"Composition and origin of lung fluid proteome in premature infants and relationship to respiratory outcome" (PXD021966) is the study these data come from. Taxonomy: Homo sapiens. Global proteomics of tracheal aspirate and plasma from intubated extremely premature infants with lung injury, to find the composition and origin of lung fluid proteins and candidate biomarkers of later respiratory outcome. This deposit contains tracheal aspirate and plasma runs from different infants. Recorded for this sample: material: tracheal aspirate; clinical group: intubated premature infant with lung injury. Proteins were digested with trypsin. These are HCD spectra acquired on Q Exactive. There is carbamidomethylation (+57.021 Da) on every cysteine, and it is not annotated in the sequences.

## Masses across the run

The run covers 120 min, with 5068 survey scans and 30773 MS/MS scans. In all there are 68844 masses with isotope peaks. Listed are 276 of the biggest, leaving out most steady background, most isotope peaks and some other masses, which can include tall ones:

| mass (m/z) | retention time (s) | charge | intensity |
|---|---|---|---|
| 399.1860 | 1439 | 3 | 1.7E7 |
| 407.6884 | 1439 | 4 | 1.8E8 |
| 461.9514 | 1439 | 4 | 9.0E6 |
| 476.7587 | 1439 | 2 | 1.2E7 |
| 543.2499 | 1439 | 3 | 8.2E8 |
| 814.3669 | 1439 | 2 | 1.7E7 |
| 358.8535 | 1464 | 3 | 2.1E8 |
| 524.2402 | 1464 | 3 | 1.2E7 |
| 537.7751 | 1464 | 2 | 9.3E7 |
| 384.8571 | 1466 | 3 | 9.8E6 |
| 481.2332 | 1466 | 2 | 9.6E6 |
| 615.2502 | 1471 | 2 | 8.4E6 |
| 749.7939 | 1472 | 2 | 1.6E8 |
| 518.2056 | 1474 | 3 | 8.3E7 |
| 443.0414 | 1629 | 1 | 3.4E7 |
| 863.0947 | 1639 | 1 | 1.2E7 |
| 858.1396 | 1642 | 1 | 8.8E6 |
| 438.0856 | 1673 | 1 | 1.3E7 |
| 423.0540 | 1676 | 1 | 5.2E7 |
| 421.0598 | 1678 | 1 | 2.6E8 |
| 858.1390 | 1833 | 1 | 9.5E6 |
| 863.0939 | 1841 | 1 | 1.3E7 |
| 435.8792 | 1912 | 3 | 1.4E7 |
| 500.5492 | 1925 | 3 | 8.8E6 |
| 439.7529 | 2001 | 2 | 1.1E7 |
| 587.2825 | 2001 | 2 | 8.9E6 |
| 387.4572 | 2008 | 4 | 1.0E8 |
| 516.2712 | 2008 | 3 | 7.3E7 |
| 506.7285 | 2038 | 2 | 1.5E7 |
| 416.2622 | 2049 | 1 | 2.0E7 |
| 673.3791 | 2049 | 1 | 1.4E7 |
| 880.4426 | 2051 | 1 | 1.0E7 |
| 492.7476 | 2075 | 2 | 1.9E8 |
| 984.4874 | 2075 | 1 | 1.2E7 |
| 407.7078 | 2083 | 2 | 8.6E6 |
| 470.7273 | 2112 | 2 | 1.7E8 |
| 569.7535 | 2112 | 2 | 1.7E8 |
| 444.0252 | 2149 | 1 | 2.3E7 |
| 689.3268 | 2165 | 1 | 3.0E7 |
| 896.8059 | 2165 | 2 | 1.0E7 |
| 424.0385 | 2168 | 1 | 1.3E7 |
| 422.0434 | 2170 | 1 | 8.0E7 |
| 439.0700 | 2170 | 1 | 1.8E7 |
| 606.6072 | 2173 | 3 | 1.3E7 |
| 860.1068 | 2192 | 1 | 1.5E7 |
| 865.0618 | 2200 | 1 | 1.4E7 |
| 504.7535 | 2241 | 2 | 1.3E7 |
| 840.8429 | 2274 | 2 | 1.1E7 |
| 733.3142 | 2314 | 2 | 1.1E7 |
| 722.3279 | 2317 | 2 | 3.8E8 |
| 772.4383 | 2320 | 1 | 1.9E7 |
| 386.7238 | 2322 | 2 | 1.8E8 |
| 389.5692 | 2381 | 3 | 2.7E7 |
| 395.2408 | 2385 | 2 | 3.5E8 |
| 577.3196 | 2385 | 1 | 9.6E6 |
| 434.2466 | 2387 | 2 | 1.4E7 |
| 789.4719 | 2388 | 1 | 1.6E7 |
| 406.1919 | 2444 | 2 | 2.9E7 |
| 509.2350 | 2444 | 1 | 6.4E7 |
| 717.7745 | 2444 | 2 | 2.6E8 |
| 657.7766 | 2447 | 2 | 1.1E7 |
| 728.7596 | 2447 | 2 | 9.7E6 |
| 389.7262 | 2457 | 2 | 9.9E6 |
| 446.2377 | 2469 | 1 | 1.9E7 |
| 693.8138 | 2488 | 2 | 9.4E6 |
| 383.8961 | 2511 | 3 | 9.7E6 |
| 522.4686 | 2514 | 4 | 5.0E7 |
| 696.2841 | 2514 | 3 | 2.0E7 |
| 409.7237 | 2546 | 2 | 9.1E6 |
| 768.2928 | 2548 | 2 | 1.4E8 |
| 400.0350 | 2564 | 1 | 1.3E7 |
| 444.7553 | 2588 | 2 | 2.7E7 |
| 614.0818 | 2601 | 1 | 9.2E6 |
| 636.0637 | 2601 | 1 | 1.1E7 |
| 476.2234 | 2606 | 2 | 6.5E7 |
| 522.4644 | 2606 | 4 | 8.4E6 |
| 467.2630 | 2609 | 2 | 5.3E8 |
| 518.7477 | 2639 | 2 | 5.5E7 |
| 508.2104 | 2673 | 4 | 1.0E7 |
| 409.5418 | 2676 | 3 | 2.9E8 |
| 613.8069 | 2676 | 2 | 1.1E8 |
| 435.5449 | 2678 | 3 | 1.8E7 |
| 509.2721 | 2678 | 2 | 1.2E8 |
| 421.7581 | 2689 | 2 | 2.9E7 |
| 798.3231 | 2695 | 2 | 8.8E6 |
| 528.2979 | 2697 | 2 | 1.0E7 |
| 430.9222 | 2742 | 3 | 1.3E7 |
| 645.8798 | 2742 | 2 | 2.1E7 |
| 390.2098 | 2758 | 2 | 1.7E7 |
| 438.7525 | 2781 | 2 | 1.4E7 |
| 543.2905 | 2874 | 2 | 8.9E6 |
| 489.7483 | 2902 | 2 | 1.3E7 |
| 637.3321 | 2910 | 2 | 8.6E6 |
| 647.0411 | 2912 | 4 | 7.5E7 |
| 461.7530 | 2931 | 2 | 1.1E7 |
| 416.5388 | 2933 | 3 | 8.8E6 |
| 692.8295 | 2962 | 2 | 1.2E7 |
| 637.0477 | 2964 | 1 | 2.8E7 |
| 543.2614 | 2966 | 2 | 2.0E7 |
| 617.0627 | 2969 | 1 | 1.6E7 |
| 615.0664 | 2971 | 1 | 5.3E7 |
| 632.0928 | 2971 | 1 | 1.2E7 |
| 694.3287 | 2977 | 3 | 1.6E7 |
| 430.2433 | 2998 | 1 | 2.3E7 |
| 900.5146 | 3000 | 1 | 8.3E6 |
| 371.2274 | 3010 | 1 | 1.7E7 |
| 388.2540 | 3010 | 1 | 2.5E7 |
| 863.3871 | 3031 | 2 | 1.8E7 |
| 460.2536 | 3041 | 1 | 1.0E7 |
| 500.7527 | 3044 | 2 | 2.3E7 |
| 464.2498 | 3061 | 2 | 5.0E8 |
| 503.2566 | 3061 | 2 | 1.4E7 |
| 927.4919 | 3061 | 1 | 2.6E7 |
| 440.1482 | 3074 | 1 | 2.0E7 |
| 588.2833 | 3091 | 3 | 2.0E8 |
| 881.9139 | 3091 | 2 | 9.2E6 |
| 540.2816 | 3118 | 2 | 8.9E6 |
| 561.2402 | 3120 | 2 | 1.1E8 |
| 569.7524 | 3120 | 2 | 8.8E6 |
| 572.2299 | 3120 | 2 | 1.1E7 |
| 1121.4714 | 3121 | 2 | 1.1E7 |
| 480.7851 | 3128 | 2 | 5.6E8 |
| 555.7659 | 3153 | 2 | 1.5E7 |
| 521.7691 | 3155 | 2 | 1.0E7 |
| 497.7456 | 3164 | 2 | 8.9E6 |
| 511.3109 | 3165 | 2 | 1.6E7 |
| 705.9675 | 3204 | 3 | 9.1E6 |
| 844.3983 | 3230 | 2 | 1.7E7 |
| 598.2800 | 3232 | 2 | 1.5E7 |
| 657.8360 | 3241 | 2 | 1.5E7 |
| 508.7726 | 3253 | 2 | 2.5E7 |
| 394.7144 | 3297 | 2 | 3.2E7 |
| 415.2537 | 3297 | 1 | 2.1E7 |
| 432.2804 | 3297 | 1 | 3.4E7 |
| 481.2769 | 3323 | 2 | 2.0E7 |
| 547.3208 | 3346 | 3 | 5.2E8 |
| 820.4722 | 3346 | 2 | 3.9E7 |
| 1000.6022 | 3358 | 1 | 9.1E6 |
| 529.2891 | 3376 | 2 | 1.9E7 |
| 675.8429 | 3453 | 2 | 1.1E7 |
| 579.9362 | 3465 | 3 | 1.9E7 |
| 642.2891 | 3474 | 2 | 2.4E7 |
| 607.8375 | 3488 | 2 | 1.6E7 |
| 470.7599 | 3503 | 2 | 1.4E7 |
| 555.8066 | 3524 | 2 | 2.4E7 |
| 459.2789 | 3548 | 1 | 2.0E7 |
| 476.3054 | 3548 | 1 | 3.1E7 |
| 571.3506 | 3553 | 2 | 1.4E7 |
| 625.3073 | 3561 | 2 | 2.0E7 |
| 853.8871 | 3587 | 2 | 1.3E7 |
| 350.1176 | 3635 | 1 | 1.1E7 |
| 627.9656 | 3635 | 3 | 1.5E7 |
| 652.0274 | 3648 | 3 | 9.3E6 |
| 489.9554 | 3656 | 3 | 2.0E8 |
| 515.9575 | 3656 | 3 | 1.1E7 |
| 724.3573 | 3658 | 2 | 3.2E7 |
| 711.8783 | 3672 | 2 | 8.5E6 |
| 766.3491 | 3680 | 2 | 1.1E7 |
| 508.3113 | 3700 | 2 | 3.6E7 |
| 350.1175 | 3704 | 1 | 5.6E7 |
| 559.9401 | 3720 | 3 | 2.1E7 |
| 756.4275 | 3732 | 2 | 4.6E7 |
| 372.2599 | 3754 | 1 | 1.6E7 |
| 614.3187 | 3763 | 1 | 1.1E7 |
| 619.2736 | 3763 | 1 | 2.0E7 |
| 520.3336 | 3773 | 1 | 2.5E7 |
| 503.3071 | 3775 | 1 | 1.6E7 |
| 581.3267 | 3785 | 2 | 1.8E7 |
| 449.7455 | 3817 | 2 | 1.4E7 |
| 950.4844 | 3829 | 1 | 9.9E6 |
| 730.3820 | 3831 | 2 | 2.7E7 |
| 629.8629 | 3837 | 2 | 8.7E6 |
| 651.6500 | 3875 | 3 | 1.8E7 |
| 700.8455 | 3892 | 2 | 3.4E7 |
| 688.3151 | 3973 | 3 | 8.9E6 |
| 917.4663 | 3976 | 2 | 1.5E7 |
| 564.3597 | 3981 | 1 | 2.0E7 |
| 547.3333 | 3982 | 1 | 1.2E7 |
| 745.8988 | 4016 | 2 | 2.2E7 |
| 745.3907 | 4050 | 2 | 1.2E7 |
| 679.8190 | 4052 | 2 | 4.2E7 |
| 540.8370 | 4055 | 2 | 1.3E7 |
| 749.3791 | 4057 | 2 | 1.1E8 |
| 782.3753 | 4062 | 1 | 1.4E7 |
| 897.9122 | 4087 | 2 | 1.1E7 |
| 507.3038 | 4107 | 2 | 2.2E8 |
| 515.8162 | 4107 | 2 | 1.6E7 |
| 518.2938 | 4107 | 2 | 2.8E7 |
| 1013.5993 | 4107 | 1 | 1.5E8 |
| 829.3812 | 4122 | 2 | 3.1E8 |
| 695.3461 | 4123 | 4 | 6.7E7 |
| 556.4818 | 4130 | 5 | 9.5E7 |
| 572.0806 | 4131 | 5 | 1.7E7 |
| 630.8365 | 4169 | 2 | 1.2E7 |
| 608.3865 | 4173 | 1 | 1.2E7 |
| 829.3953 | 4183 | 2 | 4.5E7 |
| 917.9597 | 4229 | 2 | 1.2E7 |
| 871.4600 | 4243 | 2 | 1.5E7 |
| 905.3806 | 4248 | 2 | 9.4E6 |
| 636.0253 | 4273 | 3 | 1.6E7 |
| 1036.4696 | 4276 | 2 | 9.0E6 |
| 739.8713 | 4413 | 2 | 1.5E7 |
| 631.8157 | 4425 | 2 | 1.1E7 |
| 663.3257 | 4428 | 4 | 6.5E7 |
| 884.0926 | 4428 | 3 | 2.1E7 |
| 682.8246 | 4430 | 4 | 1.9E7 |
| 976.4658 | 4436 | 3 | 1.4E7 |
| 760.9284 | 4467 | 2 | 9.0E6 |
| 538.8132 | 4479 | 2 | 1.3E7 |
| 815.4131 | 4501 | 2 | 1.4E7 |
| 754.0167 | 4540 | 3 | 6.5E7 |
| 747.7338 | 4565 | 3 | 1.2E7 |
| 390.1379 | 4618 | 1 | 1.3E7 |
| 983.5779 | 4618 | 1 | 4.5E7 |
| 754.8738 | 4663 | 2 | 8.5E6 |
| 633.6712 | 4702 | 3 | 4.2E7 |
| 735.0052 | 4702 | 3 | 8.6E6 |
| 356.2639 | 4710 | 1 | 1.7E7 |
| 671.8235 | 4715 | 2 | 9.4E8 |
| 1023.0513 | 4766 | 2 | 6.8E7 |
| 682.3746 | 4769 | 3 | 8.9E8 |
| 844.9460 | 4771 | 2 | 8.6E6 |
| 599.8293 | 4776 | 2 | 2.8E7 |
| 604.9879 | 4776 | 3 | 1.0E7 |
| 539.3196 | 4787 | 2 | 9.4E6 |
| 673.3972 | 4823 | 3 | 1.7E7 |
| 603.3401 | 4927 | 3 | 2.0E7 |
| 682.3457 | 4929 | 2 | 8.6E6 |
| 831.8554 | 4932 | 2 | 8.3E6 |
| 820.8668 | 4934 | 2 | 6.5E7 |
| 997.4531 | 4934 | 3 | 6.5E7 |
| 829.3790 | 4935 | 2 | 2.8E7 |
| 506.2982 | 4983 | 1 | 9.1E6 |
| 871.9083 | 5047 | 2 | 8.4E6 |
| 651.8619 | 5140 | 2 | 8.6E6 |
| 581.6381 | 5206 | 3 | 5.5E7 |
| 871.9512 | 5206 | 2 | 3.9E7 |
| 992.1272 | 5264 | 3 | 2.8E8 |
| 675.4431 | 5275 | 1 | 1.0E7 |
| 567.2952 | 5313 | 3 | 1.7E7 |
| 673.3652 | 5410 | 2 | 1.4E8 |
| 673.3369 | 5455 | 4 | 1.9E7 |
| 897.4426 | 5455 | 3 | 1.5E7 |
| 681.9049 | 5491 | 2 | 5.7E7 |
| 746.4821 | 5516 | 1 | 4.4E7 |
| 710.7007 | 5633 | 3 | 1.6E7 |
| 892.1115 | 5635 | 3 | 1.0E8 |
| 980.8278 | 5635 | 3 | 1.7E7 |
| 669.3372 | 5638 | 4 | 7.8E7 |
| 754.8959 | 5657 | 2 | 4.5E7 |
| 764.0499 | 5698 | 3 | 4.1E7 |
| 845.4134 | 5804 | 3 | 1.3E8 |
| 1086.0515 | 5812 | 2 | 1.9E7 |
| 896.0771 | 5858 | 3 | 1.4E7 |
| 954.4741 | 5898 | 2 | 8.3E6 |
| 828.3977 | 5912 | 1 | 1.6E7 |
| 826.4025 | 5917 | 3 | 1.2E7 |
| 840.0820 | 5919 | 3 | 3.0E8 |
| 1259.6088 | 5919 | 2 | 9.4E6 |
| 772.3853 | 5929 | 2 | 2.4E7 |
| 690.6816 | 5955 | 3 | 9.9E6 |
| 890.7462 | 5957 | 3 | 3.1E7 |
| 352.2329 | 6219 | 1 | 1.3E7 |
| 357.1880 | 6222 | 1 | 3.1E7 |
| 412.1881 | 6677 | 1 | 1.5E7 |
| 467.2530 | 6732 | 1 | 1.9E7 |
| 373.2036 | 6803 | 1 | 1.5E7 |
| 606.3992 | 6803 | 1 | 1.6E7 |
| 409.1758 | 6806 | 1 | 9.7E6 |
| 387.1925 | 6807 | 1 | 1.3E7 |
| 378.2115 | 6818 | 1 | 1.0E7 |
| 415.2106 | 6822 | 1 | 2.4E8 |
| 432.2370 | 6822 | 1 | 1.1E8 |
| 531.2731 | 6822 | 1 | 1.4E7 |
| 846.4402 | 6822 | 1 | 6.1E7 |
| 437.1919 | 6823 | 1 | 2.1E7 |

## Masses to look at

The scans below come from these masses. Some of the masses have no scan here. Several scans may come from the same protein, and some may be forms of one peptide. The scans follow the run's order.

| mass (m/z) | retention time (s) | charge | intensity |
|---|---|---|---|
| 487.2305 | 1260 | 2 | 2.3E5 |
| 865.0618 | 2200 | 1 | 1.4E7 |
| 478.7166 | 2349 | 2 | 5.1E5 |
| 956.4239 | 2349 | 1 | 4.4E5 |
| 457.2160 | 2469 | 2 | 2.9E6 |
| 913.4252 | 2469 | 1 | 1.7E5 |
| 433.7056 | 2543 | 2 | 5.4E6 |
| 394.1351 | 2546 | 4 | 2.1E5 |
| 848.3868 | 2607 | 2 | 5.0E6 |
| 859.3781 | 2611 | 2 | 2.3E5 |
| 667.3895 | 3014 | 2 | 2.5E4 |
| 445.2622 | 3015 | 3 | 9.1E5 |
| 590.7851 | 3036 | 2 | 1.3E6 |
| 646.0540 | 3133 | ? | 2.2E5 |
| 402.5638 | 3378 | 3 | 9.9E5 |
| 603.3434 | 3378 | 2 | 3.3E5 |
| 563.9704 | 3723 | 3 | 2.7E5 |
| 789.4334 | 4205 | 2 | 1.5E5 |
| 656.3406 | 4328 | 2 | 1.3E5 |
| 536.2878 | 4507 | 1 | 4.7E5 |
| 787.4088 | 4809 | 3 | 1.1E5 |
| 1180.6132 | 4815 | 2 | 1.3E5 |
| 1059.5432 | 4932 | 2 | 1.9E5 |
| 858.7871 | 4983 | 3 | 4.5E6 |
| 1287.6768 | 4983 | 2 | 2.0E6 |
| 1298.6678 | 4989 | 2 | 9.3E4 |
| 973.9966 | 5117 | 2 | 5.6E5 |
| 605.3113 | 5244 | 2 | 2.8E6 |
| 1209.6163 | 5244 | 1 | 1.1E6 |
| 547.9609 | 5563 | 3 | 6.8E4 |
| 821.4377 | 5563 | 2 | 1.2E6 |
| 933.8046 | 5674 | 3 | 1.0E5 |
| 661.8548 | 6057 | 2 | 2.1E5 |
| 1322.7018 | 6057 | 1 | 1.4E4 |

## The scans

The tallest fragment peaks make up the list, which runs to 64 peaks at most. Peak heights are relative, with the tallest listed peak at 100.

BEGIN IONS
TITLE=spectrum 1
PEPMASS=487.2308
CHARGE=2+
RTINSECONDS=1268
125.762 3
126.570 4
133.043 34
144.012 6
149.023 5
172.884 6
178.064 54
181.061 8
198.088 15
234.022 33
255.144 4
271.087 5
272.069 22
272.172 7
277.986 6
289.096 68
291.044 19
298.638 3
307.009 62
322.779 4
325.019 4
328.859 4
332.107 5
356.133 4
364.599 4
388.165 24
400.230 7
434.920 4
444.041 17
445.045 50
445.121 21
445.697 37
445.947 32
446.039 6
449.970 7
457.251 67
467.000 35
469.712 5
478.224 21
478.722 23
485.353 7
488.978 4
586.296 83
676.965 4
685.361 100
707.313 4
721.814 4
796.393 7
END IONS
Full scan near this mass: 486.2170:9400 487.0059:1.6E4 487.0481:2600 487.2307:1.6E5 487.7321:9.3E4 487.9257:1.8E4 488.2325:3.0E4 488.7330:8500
Identified fragments: 272.172 = y2 | 400.230 = y4 | 457.251 = y5 | 586.296 = y6 | 685.361 = y7 | 289.096 = b2 | 388.165 = b3 | 255.144 = y2-NH3 | 796.393 = y8-NH3 | 271.087 = b2-H2O | 272.069 = b2-NH3 | 133.043 = a1 | 478.224 = parent-H2O 2+ | 478.722 = parent-H2O 2+ M+1
Peptide call: CQVEGGAPR
Certainty: very strong, 99%
Could also be: -

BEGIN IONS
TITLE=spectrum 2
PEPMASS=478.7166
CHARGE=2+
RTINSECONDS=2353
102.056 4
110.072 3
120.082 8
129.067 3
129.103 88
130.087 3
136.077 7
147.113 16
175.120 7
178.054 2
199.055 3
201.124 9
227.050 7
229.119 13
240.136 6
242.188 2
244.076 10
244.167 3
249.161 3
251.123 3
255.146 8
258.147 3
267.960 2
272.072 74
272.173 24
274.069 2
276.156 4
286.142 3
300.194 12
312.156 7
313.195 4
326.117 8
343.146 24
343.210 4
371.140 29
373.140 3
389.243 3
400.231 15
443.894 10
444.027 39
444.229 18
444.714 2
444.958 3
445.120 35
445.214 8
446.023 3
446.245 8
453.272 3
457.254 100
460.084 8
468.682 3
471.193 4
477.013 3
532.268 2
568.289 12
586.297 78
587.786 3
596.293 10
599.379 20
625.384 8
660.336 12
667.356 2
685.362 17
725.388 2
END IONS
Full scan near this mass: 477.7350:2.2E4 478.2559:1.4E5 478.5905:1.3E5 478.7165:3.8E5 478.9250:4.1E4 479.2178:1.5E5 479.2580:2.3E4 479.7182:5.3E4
Relative to scan 1, the neutral mass is about 17.03 Da lighter. The peaks in common include scan 1's y2, y4, y5, y6 and y7. Shifted by that mass: that scan's b2 to 272.072, b3 to 371.140.
Identified fragments: 175.120 = y1 | 272.173 = y2 | 343.210 = y3 | 400.231 = y4 | 457.254 = y5 | 586.297 = y6 | 685.362 = y7 | 272.072 = b2 | 371.140 = b3 | 255.146 = y2-NH3 | 568.289 = y6-H2O | 667.356 = y7-H2O | 244.076 = a2 | 343.146 = a3 | 129.067 = internal GA | 201.124 = internal VE-CO | 229.119 = internal VE | 286.142 = internal VEG | 102.056 = Imm-E
Peptide call: CQ[-17.0265]VEGGAPR
Certainty: strong, 90%
Could also be: -

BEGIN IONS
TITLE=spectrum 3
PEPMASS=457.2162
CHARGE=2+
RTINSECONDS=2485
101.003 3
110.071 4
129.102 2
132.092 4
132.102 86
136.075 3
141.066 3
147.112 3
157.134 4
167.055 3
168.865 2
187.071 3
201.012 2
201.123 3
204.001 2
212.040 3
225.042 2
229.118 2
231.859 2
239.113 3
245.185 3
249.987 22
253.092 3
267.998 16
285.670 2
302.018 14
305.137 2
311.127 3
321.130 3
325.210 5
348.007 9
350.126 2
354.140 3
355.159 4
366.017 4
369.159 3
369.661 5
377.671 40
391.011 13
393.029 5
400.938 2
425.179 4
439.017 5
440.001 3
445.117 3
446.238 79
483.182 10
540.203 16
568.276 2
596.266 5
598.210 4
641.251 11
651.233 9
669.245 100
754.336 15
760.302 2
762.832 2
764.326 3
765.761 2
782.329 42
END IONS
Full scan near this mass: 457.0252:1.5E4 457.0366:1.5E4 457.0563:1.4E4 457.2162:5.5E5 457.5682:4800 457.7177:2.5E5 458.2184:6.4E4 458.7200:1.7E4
Identified fragments: 132.102 = y1 | 245.185 = y2 | 187.071 = b2 | 425.179 = b4 | 540.203 = b5 | 669.245 = b6 | 782.329 = b7 | 651.233 = b6-H2O | 764.326 = b7-H2O | 641.251 = a6 | 754.336 = a7 | 239.113 = internal TH | 253.092 = internal HD | 354.140 = internal DTH | 483.182 = internal THDE | 110.071 = Imm-H
Peptide call: ADTHDEIL
Certainty: strong, 95%
Could also be: -

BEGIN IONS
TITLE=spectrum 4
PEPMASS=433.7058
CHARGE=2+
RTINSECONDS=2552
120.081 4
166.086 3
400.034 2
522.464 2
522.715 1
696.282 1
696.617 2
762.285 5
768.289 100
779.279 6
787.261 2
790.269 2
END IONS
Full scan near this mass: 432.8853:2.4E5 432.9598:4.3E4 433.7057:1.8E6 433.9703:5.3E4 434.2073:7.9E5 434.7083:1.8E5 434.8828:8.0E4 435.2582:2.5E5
Identified fragments: 166.086 = y1 | 120.081 = Imm-F
Peptide call: LYHSEAF
Certainty: weak, 40%
Could also be: -

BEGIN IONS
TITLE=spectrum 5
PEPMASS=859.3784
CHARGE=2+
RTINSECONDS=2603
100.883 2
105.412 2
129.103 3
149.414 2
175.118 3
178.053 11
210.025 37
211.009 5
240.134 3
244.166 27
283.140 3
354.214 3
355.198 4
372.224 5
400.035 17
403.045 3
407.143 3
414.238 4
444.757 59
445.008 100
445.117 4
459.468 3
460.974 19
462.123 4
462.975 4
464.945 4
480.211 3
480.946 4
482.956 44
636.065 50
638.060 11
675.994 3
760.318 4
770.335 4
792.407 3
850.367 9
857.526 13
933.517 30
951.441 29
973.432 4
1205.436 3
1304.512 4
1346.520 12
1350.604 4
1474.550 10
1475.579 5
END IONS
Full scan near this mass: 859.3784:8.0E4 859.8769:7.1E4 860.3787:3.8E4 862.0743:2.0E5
Identified fragments: 244.166 = y2 | 372.224 = y3 | 1205.436 = y10 | 1304.512 = y11 | 414.238 = b5 | 1346.520 = b13 | 129.103 = y1-H2O | 354.214 = y3-H2O | 355.198 = y3-NH3 | 283.140 = b4-H2O | 850.367 = parent-H2O 2+
Peptide call: GGSVLVTCSTSCDQPK with a sodium ion in place of a proton (+21.982 Da); the site is not settled
Certainty: weak, 40%
Could also be: -

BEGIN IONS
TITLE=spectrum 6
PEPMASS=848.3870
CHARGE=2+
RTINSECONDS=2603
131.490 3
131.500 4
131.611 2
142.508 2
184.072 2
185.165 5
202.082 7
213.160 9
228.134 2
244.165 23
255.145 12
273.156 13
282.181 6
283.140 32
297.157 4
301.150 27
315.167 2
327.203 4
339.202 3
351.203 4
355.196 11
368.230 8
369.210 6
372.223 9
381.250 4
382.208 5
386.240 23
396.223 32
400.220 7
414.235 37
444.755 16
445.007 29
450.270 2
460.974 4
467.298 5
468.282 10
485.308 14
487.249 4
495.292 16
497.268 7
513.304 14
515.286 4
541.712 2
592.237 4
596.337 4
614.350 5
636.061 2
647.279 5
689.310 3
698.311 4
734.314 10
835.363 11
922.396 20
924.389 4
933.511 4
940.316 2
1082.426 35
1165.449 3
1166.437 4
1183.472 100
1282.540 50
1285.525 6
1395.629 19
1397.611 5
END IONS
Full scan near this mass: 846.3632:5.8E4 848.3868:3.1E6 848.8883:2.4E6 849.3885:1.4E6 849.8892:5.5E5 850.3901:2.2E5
Identified fragments: 244.165 = y2 | 372.223 = y3 | 487.249 = y4 | 647.279 = y5 | 734.314 = y6 | 835.363 = y7 | 922.396 = y8 | 1082.426 = y9 | 541.712 = y9 2+ | 1183.472 = y10 | 592.237 = y10 2+ | 1282.540 = y11 | 1395.629 = y12 | 698.311 = y12 2+ | 202.082 = b3 | 301.150 = b4 | 414.235 = b5 | 513.304 = b6 | 614.350 = b7 | 355.196 = y3-NH3 | 1165.449 = y10-H2O | 1166.437 = y10-NH3 | 689.310 = y12-H2O 2+ | 184.072 = b3-H2O | 283.140 = b4-H2O | 396.223 = b5-H2O | 495.292 = b6-H2O | 596.337 = b7-H2O | 273.156 = a4 | 386.240 = a5 | 485.308 = a6 | 185.165 = internal VL-CO | 213.160 = internal VL
Peptide call: GGSVLVTCSTSCDQPK
Certainty: very strong, 99%
Could also be: -

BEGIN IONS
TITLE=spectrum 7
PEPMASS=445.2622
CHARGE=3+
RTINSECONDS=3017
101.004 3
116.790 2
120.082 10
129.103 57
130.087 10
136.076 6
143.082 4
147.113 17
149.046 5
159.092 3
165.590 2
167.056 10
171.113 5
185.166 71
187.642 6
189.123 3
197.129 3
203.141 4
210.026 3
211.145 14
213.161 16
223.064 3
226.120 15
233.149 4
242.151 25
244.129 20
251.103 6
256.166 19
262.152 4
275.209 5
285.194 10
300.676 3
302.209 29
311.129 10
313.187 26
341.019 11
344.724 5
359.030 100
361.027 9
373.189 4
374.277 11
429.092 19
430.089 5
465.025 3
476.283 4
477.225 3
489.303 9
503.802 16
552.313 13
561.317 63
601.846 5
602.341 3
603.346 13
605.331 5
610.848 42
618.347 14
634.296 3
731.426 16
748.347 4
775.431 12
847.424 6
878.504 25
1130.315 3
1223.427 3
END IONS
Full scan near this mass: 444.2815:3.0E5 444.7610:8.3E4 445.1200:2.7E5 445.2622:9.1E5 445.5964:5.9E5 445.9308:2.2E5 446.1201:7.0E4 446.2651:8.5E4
Identified fragments: 147.113 = y1 | 275.209 = y2 | 374.277 = y3 | 187.642 = y3 2+ | 489.303 = y4 | 618.347 = y5 | 731.426 = y6 | 878.504 = y7 | 503.802 = y8 2+ | 561.317 = y9 2+ | 610.848 = y10 2+ | 213.161 = b2 | 603.346 = b5 | 129.103 = y1-H2O | 130.087 = y1-NH3 | 300.676 = y5-H2O 2+ | 552.313 = y9-H2O 2+ | 601.846 = y10-H2O 2+ | 602.341 = y10-NH3 2+ | 185.166 = a2 | 244.129 = internal DK | 120.082 = Imm-F
Peptide call: LVDKFLEDVKK
Certainty: very strong, 99%
Could also be: -

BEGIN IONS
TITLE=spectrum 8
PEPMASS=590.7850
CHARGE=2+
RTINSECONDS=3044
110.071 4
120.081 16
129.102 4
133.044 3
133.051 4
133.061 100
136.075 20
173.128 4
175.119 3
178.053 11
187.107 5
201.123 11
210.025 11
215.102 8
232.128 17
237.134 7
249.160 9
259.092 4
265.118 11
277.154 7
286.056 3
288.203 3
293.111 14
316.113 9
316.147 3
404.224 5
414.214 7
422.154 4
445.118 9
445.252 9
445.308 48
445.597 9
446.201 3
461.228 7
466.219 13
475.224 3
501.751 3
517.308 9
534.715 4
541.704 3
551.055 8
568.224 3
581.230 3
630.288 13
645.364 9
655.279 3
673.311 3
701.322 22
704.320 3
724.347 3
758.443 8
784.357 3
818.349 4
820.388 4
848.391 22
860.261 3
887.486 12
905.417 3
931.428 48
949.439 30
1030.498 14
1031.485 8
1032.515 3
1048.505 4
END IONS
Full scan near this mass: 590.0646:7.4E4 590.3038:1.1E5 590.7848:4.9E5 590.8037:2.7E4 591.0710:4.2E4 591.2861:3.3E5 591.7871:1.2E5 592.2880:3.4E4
Identified fragments: 133.061 = y1 | 232.128 = y2 | 277.154 = b2 | 414.214 = b3 | 630.288 = b5 | 701.322 = b6 | 848.391 = b7 | 949.439 = b8 | 475.224 = b8 2+ | 1048.505 = b9 | 215.102 = y2-NH3 | 316.147 = y3-NH3 | 931.428 = b8-H2O | 466.219 = b8-H2O 2+ | 1030.498 = b9-H2O | 249.160 = a2 | 173.128 = internal TV-CO | 201.123 = internal TV | 110.071 = Imm-H | 120.081 = Imm-F | 136.075 = Imm-Y
Peptide call: LYHSEAFTVN
Certainty: very strong, 99%
Could also be: -

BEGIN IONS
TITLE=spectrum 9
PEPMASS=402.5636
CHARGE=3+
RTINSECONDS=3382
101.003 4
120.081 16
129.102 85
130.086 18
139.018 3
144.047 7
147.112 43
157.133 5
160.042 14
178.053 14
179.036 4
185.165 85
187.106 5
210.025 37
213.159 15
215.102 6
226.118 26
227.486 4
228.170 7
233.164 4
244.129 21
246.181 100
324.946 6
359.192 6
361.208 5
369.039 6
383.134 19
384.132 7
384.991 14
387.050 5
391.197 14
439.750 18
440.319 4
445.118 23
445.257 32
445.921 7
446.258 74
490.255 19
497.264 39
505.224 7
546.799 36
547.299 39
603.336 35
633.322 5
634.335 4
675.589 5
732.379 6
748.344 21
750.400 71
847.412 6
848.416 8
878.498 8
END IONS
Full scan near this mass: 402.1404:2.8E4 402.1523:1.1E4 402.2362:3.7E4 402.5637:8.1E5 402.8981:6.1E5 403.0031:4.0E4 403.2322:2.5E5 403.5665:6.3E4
Relative to scan 7, the neutral mass is about 128.10 Da lighter. Shared peaks include scan 7's b2 and y1. Moved by the same mass: that scan's y3 to 246.181 (y2 here), y4 to 361.208 (y3 here), y5 to 490.255 (y4 here), y6 to 603.336 (y5 here), y7 to 750.400 (y6 here).
Identified fragments: 147.112 = y1 | 246.181 = y2 | 361.208 = y3 | 490.255 = y4 | 603.336 = y5 | 750.400 = y6 | 878.498 = y7 | 439.750 = y7 2+ | 497.264 = y8 2+ | 546.799 = y9 2+ | 213.159 = b2 | 129.102 = y1-H2O | 130.086 = y1-NH3 | 228.170 = y2-H2O | 185.165 = a2 | 187.106 = internal VD-CO | 215.102 = internal VD | 244.129 = internal DK | 391.197 = internal DKF | 505.224 = internal FLED | 120.081 = Imm-F | 547.299 = y9 2+ M+1
Peptide call: LVDKFLEDVK
Certainty: very strong, 99%
Could also be: -

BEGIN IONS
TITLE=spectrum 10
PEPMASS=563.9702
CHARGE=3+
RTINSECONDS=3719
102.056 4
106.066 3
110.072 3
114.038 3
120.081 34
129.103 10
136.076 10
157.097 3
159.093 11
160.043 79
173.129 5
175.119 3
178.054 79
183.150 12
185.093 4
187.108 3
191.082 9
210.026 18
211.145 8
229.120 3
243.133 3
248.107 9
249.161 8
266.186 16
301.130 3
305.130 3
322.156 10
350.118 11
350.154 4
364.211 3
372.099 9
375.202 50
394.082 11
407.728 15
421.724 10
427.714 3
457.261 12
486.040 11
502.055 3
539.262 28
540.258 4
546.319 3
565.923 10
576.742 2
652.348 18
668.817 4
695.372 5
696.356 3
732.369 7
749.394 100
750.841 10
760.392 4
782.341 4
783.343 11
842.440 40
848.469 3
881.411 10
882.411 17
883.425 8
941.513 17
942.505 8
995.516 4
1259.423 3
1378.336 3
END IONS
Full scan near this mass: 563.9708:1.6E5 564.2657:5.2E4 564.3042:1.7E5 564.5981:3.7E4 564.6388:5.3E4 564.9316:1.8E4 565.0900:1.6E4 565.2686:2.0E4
Identified fragments: 175.119 = y1 | 539.262 = y4 | 652.348 = y5 | 749.394 = y6 | 375.202 = y6 2+ | 848.469 = y7 | 185.093 = b2 | 695.372 = b7 | 842.440 = b8 | 421.724 = b8 2+ | 941.513 = b9 | 732.369 = y6-NH3 | 157.097 = a2 | 183.150 = internal PI-CO | 211.145 = internal PI | 120.081 = Imm-F | 136.076 = Imm-Y
Peptide call: SPGDKPIFVPLSNYR
Certainty: very strong, 99%
Could also be: -

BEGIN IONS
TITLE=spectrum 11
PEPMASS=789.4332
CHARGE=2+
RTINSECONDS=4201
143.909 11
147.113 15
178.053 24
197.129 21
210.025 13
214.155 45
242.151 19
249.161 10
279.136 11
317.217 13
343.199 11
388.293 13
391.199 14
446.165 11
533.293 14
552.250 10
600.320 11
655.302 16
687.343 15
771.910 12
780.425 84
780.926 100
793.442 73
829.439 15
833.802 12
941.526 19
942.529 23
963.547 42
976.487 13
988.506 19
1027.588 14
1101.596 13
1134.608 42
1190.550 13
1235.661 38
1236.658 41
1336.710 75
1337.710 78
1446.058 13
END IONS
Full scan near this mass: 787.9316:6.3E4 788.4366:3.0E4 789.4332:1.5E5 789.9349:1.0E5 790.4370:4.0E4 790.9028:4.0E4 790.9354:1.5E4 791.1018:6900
Identified fragments: 147.113 = y1 | 317.217 = y3 | 533.293 = y5 | 793.442 = y7 | 963.547 = y9 | 1134.608 = y11 | 1235.661 = y12 | 1336.710 = y13 | 242.151 = b2 | 343.199 = b3 | 655.302 = b7-NH3 | 214.155 = a2 | 780.425 = parent-H2O 2+ | 780.926 = parent-NH3 2+ | 1236.658 = y12 M+1 | 1337.710 = y13 M+1
Peptide call: QLTTGNGLFLSEGLK
Certainty: very strong, 99%
Could also be: -

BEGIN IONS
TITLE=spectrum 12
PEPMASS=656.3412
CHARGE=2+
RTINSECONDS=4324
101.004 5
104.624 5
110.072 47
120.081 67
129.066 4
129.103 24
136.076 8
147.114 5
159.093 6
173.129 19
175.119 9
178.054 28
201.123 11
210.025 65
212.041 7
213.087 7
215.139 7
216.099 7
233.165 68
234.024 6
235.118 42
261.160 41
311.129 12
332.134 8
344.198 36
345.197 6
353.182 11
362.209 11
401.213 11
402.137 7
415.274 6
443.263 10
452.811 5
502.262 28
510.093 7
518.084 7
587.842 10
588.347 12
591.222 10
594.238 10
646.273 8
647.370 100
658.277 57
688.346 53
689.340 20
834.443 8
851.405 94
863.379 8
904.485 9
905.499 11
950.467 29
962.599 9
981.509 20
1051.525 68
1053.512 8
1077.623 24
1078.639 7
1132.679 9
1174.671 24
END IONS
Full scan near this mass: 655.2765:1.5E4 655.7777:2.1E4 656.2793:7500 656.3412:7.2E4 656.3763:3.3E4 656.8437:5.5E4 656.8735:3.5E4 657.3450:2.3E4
Identified fragments: 175.119 = y1 | 401.213 = y3 | 502.262 = y4 | 688.346 = y5 | 851.405 = y6 | 950.467 = y7 | 1051.525 = y8 | 261.160 = b2 | 362.209 = b3 | 344.198 = b3-H2O | 443.263 = b4-H2O | 233.165 = a2 | 173.129 = internal TV-CO | 201.123 = internal TV | 215.139 = internal LT | 120.081 = Imm-F | 136.076 = Imm-Y | 159.093 = Imm-W
Peptide call: FLTVYWTPER
Certainty: very strong, 99%
Could also be: -

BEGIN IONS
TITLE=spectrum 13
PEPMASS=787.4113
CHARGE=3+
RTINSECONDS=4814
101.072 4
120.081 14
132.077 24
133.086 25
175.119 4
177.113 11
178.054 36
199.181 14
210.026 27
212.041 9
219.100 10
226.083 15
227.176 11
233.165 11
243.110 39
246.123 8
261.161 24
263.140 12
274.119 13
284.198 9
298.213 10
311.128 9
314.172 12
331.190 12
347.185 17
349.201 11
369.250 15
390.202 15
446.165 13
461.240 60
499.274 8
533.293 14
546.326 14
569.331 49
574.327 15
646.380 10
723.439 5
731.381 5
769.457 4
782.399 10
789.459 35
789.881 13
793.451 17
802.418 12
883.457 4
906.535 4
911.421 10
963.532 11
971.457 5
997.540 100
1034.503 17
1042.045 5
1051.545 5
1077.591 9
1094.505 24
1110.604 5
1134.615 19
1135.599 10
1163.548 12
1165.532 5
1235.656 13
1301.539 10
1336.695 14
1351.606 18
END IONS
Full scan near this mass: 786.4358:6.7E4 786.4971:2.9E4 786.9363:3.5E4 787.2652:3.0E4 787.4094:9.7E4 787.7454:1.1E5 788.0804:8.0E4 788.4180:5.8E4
Against scan 11, this peptide measures about 782.36 Da heavier. Recurring here: scan 11's y5, y7, y9, y11, y12 and y13.
Identified fragments: 533.293 = y5 | 646.380 = y6 | 793.451 = y7 | 906.535 = y8 | 963.532 = y9 | 1077.591 = y10 | 1134.615 = y11 | 1235.656 = y12 | 1336.695 = y13 | 243.110 = b2 | 911.421 = b8 | 226.083 = b2-NH3 | 101.072 = Imm-Q | 120.081 = Imm-F
Peptide call: NQPDSQLQLTTGNGLFLSEGLK
Certainty: very strong, 99%
Could also be: -

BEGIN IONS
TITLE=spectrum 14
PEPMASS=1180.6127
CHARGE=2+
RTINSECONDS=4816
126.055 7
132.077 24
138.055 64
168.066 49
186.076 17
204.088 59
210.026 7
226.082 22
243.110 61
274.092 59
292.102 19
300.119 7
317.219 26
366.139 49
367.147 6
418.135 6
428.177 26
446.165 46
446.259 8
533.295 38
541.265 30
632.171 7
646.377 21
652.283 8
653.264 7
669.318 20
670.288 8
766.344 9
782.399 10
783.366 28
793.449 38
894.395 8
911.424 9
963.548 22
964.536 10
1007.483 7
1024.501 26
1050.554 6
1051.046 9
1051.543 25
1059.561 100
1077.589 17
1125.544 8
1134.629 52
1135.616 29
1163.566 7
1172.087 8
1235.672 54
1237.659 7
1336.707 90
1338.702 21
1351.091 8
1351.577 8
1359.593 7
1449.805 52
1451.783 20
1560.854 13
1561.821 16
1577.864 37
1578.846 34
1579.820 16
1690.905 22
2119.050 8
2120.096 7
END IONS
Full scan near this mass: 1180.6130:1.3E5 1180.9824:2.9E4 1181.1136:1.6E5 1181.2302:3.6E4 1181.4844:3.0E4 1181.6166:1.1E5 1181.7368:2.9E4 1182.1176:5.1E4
The same neutral mass as scan 13, in a different charge state and at about the same time. The peaks in common include scan 13's y5, y6, y7, y9, y10, y11, y12 and y13.
Identified fragments: 317.219 = y3 | 446.259 = y4 | 533.295 = y5 | 646.377 = y6 | 793.449 = y7 | 963.548 = y9 | 1077.589 = y10 | 1134.629 = y11 | 1235.672 = y12 | 1336.707 = y13 | 1449.805 = y14 | 1577.864 = y15 | 1690.905 = y16 | 1059.561 = y20 2+ | 243.110 = b2 | 670.288 = b6 | 783.366 = b7 | 911.424 = b8 | 1024.501 = b9 | 1125.544 = b10 | 1560.854 = y15-NH3 | 1050.554 = y20-H2O 2+ | 1051.046 = y20-NH3 2+ | 226.082 = b2-NH3 | 653.264 = b6-NH3 | 766.344 = b7-NH3 | 894.395 = b8-NH3 | 1007.483 = b9-NH3 | 1172.087 = parent-NH3 2+ | 300.119 = internal PDS | 428.177 = internal QPDS | 541.265 = internal PDSQL | 669.318 = internal PDSQLQ
Peptide call: NQPDSQLQLTTGNGLFLSEGLK
Certainty: very strong, 99%
Could also be: -

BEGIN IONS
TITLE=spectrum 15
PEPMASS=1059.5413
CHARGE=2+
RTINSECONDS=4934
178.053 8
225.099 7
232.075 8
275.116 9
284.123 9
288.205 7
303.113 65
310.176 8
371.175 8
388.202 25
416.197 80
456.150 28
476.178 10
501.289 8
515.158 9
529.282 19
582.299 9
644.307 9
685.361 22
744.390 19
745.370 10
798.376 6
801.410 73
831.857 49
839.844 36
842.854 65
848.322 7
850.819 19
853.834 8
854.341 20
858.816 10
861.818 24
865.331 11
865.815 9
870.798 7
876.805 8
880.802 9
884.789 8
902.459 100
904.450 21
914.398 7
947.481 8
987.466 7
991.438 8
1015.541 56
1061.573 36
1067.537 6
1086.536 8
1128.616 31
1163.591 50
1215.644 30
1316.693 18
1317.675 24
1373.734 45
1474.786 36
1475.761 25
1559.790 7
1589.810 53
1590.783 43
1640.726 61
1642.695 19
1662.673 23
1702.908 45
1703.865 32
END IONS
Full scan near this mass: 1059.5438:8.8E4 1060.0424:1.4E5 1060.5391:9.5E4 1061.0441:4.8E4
Identified fragments: 288.205 = y2 | 744.390 = y6 | 801.410 = y7 | 902.459 = y8 | 1015.541 = y9 | 1128.616 = y10 | 1215.644 = y11 | 1316.693 = y12 | 1373.734 = y13 | 1474.786 = y14 | 1589.810 = y15 | 1702.908 = y16 | 232.075 = b2 | 303.113 = b3 | 416.197 = b4 | 529.282 = b5 | 644.307 = b6 | 1317.675 = b13 | 275.116 = a3 | 388.202 = a4 | 501.289 = a5
Peptide call: CAAILDTGTSLITGPTEEIR
Certainty: very strong, 99%
Could also be: -

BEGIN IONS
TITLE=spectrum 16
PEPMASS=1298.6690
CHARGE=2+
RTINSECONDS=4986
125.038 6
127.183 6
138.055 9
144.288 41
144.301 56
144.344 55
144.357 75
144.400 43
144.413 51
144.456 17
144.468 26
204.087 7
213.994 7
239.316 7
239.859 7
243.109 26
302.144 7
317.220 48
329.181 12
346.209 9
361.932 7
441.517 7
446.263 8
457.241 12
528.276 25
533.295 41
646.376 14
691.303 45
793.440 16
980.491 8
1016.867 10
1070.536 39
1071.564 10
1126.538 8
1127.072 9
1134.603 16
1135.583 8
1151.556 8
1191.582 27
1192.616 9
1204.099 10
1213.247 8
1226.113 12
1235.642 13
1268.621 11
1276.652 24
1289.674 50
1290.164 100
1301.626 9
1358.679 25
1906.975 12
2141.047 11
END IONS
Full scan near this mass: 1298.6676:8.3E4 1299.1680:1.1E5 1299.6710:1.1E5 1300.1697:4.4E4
Identified fragments: 317.220 = y3 | 446.263 = y4 | 533.295 = y5 | 646.376 = y6 | 793.440 = y7 | 1134.603 = y11 | 1235.642 = y12 | 1070.536 = y20 2+ | 1191.582 = y22 2+ | 329.181 = b3 | 457.241 = b4 | 691.303 = b6 | 1289.674 = parent-H2O 2+ | 1290.164 = parent-NH3 2+
Peptide call: TLNQPDSQLQLTTGNGLFLSEGLK + a sodium ion in place of a proton (+21.982 Da) (site open)
Certainty: weak, 40%
Could also be: -

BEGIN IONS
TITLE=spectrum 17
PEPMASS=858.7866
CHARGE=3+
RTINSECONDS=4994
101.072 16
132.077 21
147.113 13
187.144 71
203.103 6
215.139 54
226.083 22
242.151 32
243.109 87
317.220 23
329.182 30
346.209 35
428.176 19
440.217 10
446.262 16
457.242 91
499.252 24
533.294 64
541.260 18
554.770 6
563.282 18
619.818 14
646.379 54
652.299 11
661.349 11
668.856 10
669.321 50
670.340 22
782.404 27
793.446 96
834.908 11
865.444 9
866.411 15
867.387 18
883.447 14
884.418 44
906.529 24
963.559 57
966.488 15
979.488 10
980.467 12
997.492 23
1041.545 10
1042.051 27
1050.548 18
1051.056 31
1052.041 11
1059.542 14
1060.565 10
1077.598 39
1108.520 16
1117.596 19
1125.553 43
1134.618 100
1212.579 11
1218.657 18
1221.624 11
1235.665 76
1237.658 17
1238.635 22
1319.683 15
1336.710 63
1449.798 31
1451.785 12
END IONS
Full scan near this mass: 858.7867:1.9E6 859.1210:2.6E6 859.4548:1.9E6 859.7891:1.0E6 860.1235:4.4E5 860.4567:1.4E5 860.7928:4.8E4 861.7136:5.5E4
Relative to scan 13, the neutral mass is about 214.13 Da heavier. The peaks in common include scan 13's y5, y6, y7, y8, y10, y11, y12 and y13. Moved by the same mass: scan 13's b2 to 457.242 (b4 here), b8 to 1125.553 (b10 here).
Identified fragments: 147.113 = y1 | 317.220 = y3 | 446.262 = y4 | 533.294 = y5 | 646.379 = y6 | 793.446 = y7 | 906.529 = y8 | 963.559 = y9 | 1077.598 = y10 | 1134.618 = y11 | 1235.665 = y12 | 1336.710 = y13 | 668.856 = y13 2+ | 1449.798 = y14 | 215.139 = b2 | 329.182 = b3 | 457.242 = b4 | 669.321 = b6 | 884.418 = b8 | 997.492 = b9 | 1125.553 = b10 | 1238.635 = b11 | 1060.565 = y10-NH3 | 1117.596 = y11-NH3 | 1319.683 = y13-NH3 | 1050.548 = y20-H2O 2+ | 1051.056 = y20-NH3 2+ | 440.217 = b4-NH3 | 652.299 = b6-NH3 | 866.411 = b8-H2O | 867.387 = b8-NH3 | 979.488 = b9-H2O | 980.467 = b9-NH3 | 1108.520 = b10-NH3 | 1221.624 = b11-NH3 | 187.144 = a2 | 203.103 = internal TT | 242.151 = internal QL | 243.109 = internal NQ | 428.176 = internal QPDS | 541.260 = internal PDSQL | 101.072 = Imm-Q
Peptide call: TLNQPDSQLQLTTGNGLFLSEGLK
Certainty: very strong, 99%
Could also be: -

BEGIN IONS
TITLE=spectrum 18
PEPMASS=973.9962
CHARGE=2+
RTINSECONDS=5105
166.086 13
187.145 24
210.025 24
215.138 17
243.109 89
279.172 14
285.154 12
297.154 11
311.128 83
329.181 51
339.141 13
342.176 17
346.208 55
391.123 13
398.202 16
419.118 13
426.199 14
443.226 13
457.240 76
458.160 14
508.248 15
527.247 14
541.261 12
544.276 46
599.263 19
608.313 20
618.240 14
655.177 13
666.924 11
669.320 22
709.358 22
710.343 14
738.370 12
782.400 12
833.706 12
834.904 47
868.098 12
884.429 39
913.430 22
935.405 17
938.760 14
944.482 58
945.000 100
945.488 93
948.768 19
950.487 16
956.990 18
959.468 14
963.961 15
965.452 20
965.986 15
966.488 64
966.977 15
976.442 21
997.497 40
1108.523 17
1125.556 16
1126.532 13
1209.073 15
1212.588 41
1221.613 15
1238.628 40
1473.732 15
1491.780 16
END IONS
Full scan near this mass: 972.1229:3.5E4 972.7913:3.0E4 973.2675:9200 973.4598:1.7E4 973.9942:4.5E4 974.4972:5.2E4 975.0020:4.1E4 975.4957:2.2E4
Compared with scan 17, this peptide measures about 627.36 Da lighter. The peaks in common include scan 17's b2, b3, b4, b6, b9, b10 and b11. Moved by the same mass: scan 17's y7 to 166.086 (y1 here), y8 to 279.172 (y2 here), y12 to 608.313 (y6 here), y13 to 709.358 (y7 here).
Identified fragments: 166.086 = y1 | 279.172 = y2 | 608.313 = y6 | 709.358 = y7 | 950.487 = y9 | 215.138 = b2 | 329.181 = b3 | 457.240 = b4 | 669.320 = b6 | 997.497 = b9 | 1125.556 = b10 | 1238.628 = b11 | 1473.732 = y14-NH3 | 1108.523 = b10-NH3 | 1221.613 = b11-NH3 | 187.145 = a2 | 285.154 = internal NGL | 342.176 = internal GNGL | 541.261 = internal PDSQL
Peptide call: TLNQPDSQLQLTTGNGLF
Certainty: very strong, 99%
Could also be: -

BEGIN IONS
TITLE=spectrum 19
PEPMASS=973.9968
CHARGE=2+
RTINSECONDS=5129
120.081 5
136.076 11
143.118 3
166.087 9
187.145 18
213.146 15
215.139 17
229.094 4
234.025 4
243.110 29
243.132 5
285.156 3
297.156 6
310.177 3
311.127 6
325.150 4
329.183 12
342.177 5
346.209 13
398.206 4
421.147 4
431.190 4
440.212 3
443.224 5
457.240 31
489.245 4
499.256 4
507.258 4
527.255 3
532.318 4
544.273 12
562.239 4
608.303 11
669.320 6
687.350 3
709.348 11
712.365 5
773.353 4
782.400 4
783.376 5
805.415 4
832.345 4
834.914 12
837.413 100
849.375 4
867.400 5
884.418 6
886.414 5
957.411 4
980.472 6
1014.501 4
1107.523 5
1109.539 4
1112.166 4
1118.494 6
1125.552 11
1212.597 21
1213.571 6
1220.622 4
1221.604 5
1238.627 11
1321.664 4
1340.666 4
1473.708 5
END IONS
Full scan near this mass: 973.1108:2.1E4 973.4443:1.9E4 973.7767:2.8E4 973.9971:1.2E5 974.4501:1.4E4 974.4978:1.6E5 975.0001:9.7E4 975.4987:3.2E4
Same precursor as scan 18 and at about the same time. Shared peaks include scan 18's b3, b4, b6, b10, b11, y1, y6 and y7.
Identified fragments: 166.087 = y1 | 507.258 = y5 | 608.303 = y6 | 709.348 = y7 | 215.139 = b2 | 329.183 = b3 | 457.240 = b4 | 669.320 = b6 | 884.418 = b8 | 1125.552 = b10 | 1238.627 = b11 | 805.415 = y8-NH3 | 1473.708 = y14-NH3 | 440.212 = b4-NH3 | 980.472 = b9-NH3 | 1107.523 = b10-H2O | 1220.622 = b11-H2O | 1221.604 = b11-NH3 | 1321.664 = b12-H2O | 187.145 = a2 | 229.094 = internal GNG | 285.156 = internal NGL | 342.177 = internal GNGL | 120.081 = Imm-F
Peptide call: TLNQPDSQLQLTTGNGLF
Certainty: very strong, 99%
Could also be: -

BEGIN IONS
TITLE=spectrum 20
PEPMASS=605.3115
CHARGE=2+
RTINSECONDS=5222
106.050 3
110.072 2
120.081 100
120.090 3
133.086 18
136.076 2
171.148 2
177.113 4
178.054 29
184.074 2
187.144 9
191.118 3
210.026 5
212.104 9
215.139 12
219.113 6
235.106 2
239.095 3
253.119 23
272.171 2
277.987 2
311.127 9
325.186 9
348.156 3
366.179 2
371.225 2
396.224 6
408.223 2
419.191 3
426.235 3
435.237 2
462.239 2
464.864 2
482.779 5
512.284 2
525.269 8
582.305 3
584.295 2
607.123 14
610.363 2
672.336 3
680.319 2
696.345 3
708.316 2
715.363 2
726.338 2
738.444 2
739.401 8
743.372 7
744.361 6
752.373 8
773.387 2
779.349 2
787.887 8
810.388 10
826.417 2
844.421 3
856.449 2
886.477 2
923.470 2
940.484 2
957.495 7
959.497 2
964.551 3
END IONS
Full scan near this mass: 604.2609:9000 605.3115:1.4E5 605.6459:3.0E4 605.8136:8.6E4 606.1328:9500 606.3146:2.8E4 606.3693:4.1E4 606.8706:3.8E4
Identified fragments: 106.050 = y1 | 253.119 = y2 | 215.139 = b2 | 426.235 = b4 | 610.363 = b6 | 739.401 = b7 | 886.477 = b8 | 957.495 = b9 | 235.106 = y2-H2O | 408.223 = b4-H2O | 940.484 = b9-NH3 | 187.144 = a2 | 191.118 = internal FA-CO | 212.104 = internal PN | 219.113 = internal FA | 325.186 = internal PNL | 348.156 = internal AEF | 366.179 = internal FAF | 396.224 = internal PNLA | 419.191 = internal AEFA | 525.269 = internal PNLAE | 672.336 = internal PNLAEF | 120.081 = Imm-F
Peptide call: ITPNLAEFAFS
Certainty: very strong, 99%
Could also be: -

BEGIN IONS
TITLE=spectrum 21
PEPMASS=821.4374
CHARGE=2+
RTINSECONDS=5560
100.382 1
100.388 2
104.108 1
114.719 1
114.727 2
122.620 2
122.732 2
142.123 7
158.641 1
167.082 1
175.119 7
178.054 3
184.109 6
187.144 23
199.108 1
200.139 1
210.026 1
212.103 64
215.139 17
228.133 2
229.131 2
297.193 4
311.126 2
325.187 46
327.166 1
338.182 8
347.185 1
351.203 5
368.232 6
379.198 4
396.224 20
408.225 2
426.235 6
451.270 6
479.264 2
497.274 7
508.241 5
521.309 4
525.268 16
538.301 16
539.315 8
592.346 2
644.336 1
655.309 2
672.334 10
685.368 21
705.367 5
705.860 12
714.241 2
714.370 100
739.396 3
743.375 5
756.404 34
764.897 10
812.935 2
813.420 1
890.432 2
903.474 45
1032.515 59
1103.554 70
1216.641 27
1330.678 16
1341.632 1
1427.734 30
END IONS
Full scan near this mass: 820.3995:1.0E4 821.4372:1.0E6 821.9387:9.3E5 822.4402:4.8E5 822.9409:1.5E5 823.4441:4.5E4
Relative to scan 20, the neutral mass is about 432.25 Da heavier. Shared peaks include scan 20's b2, b4 and b7. Moved by the same mass: scan 20's y1 to 538.301 (y4 here), y2 to 685.368 (y5 here).
Identified fragments: 175.119 = y1 | 338.182 = y2 | 451.270 = y3 | 538.301 = y4 | 685.368 = y5 | 756.404 = y6 | 903.474 = y7 | 1032.515 = y8 | 1103.554 = y9 | 1216.641 = y10 | 1330.678 = y11 | 1427.734 = y12 | 714.370 = y12 2+ | 764.897 = y13 2+ | 215.139 = b2 | 426.235 = b4 | 539.315 = b5 | 739.396 = b7 | 705.367 = y12-H2O 2+ | 705.860 = y12-NH3 2+ | 408.225 = b4-H2O | 521.309 = b5-H2O | 592.346 = b6-H2O | 187.144 = a2 | 184.109 = internal PN-CO | 199.108 = internal TP | 200.139 = internal NL-CO | 212.103 = internal PN | 228.133 = internal NL | 325.187 = internal PNL | 396.224 = internal PNLA | 525.268 = internal PNLAE | 672.334 = internal PNLAEF
Peptide call: ITPNLAEFAFSLYR
Certainty: very strong, 99%
Could also be: -

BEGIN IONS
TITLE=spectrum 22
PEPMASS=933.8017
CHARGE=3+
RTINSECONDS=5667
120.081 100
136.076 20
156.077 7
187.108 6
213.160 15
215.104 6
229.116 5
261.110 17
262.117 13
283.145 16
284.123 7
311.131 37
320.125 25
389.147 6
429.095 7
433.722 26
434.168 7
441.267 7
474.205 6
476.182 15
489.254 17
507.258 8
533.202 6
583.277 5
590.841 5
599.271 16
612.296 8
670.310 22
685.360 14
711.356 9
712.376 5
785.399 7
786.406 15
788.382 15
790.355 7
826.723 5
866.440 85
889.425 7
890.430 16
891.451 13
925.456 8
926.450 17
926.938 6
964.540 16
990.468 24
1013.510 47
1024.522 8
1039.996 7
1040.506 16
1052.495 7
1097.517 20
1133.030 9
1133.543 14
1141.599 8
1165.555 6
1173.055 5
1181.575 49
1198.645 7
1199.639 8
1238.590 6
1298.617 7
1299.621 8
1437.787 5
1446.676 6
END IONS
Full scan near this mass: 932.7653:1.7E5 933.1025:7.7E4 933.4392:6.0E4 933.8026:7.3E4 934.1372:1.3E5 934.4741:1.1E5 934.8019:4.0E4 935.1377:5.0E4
Identified fragments: 156.077 = y1 | 583.277 = y5 | 670.310 = y6 | 866.440 = y8 | 433.722 = y8 2+ | 1013.510 = y9 | 507.258 = y9 2+ | 1298.617 = y12 | 213.160 = b2 | 441.267 = b4 | 785.399 = b7 | 1141.599 = b11 | 283.145 = y5-H2O 2+ | 925.456 = b9-H2O | 926.450 = b9-NH3 | 1024.522 = b10-H2O | 187.108 = internal VS | 229.116 = internal EV | 476.182 = internal CSLD | 612.296 = internal PVSEAQ | 120.081 = Imm-F | 1299.621 = y12 M+1
Peptide call: VLEVDTQGTVVCSLDGLFPVSEAQVH
Certainty: strong, 90%
Could also be: -

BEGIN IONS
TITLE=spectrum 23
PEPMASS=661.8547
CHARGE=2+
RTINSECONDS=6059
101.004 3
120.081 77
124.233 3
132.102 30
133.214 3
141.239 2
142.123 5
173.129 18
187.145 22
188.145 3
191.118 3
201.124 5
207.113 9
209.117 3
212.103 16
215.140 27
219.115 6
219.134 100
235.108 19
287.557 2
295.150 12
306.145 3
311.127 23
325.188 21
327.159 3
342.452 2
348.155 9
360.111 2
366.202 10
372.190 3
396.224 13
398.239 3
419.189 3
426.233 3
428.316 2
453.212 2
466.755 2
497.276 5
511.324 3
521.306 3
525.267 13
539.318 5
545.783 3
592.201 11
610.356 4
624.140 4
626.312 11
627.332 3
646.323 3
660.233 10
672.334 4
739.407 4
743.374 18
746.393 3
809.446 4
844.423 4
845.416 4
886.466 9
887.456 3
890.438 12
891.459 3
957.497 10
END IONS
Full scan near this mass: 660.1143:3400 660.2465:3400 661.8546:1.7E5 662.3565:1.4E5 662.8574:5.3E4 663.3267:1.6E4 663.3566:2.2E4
Compared with scan 20, this peptide measures about 113.09 Da heavier. Recurring here: that scan's b2, b4, b6, b7, b8 and b9. Moved by the same mass: that scan's y1 to 219.134 (y2 here), y2 to 366.202 (y3 here).
Identified fragments: 132.102 = y1 | 219.134 = y2 | 366.202 = y3 | 215.140 = b2 | 426.233 = b4 | 539.318 = b5 | 610.356 = b6 | 739.407 = b7 | 886.466 = b8 | 957.497 = b9 | 201.124 = y2-H2O | 521.306 = b5-H2O | 187.145 = a2 | 398.239 = a4 | 511.324 = a5 | 191.118 = internal FA-CO | 207.113 = internal FS-CO | 212.103 = internal PN | 219.115 = internal FA | 235.108 = internal FS | 306.145 = internal AFS | 325.188 = internal PNL | 348.155 = internal AEF | 396.224 = internal PNLA | 453.212 = internal FAFS | 525.267 = internal PNLAE | 672.334 = internal PNLAEF | 120.081 = Imm-F | 188.145 = a2 M+1
Peptide call: ITPNLAEFAFSL
Certainty: very strong, 99%
Could also be: -

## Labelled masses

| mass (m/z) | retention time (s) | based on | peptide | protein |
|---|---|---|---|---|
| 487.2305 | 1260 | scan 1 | CQVEGGAPR | ICAM1 |
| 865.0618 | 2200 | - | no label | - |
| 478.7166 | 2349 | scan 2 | CQ[-17.0265]VEGGAPR | ICAM1 |
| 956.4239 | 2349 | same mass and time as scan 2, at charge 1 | CQ[-17.0265]VEGGAPR | ICAM1 |
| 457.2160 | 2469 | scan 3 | ADTHDEIL | SERPINA1 |
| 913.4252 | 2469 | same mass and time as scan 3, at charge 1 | ADTHDEIL | SERPINA1 |
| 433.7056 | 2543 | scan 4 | LYHSEAF (only a guess) | SERPINA1, if the peptide is right |
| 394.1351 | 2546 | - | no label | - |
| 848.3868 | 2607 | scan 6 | GGSVLVTCSTSCDQPK | ICAM1 |
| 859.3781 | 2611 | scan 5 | GGSVLVTCSTSCDQPK + a sodium ion in place of a proton (+21.982 Da) (site open) (only a guess) | ICAM1, if the peptide is right |
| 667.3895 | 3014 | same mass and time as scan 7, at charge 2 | LVDKFLEDVKK | SERPINA1 |
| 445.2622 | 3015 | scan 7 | LVDKFLEDVKK | SERPINA1 |
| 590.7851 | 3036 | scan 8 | LYHSEAFTVN | SERPINA1 |
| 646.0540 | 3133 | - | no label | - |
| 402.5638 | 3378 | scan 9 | LVDKFLEDVK | SERPINA1 |
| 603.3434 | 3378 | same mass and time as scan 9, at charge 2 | LVDKFLEDVK | SERPINA1 |
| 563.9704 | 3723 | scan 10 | SPGDKPIFVPLSNYR | NAPSA |
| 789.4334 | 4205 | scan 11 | QLTTGNGLFLSEGLK | SERPINA1 |
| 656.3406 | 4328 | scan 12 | FLTVYWTPER | ICAM1 |
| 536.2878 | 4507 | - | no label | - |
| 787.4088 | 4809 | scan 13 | NQPDSQLQLTTGNGLFLSEGLK | SERPINA1 |
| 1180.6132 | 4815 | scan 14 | NQPDSQLQLTTGNGLFLSEGLK | SERPINA1 |
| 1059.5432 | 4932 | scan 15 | CAAILDTGTSLITGPTEEIR | NAPSA |
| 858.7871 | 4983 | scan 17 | TLNQPDSQLQLTTGNGLFLSEGLK | SERPINA1 |
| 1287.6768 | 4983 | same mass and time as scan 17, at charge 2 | TLNQPDSQLQLTTGNGLFLSEGLK | SERPINA1 |
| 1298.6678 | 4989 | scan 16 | TLNQPDSQLQLTTGNGLFLSEGLK plus a sodium ion in place of a proton (+21.982 Da), site not determined (only a guess) | SERPINA1, if the peptide is right |
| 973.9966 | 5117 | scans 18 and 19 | TLNQPDSQLQLTTGNGLF | SERPINA1 |
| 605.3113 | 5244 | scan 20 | ITPNLAEFAFS | SERPINA1 |
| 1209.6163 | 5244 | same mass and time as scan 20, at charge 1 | ITPNLAEFAFS | SERPINA1 |
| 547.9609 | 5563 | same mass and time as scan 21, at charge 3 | ITPNLAEFAFSLYR | SERPINA1 |
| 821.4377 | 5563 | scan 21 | ITPNLAEFAFSLYR | SERPINA1 |
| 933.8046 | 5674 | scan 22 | VLEVDTQGTVVCSLDGLFPVSEAQVH | ICAM1 |
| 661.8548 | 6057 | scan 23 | ITPNLAEFAFSL | SERPINA1 |
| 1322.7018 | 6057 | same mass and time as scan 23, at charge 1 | ITPNLAEFAFSL | SERPINA1 |

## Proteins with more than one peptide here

- Scans 1, 2, 6, 12 and 22: 4 peptides of Intercellular adhesion molecule 1 (ICAM1, P05362). These scans cover residues 41-56, 106-115, 135-143 and 226-251 of its 532 residues. Scan 5 may belong here too.
- Scans 3, 7, 8, 9, 11, 13, 14, 17, 18, 19, 20, 21 and 23: 11 peptides of Alpha-1-antitrypsin (SERPINA1, P01009). These scans cover residues 50-63, 94-101 and 126-170 of its 418 residues. Scans 4 and 16 may belong here too.
- Scans 10 and 15: 2 peptides of Napsin-A (NAPSA, O96009). These scans cover residues 60-74 and 278-297 of its 420 residues.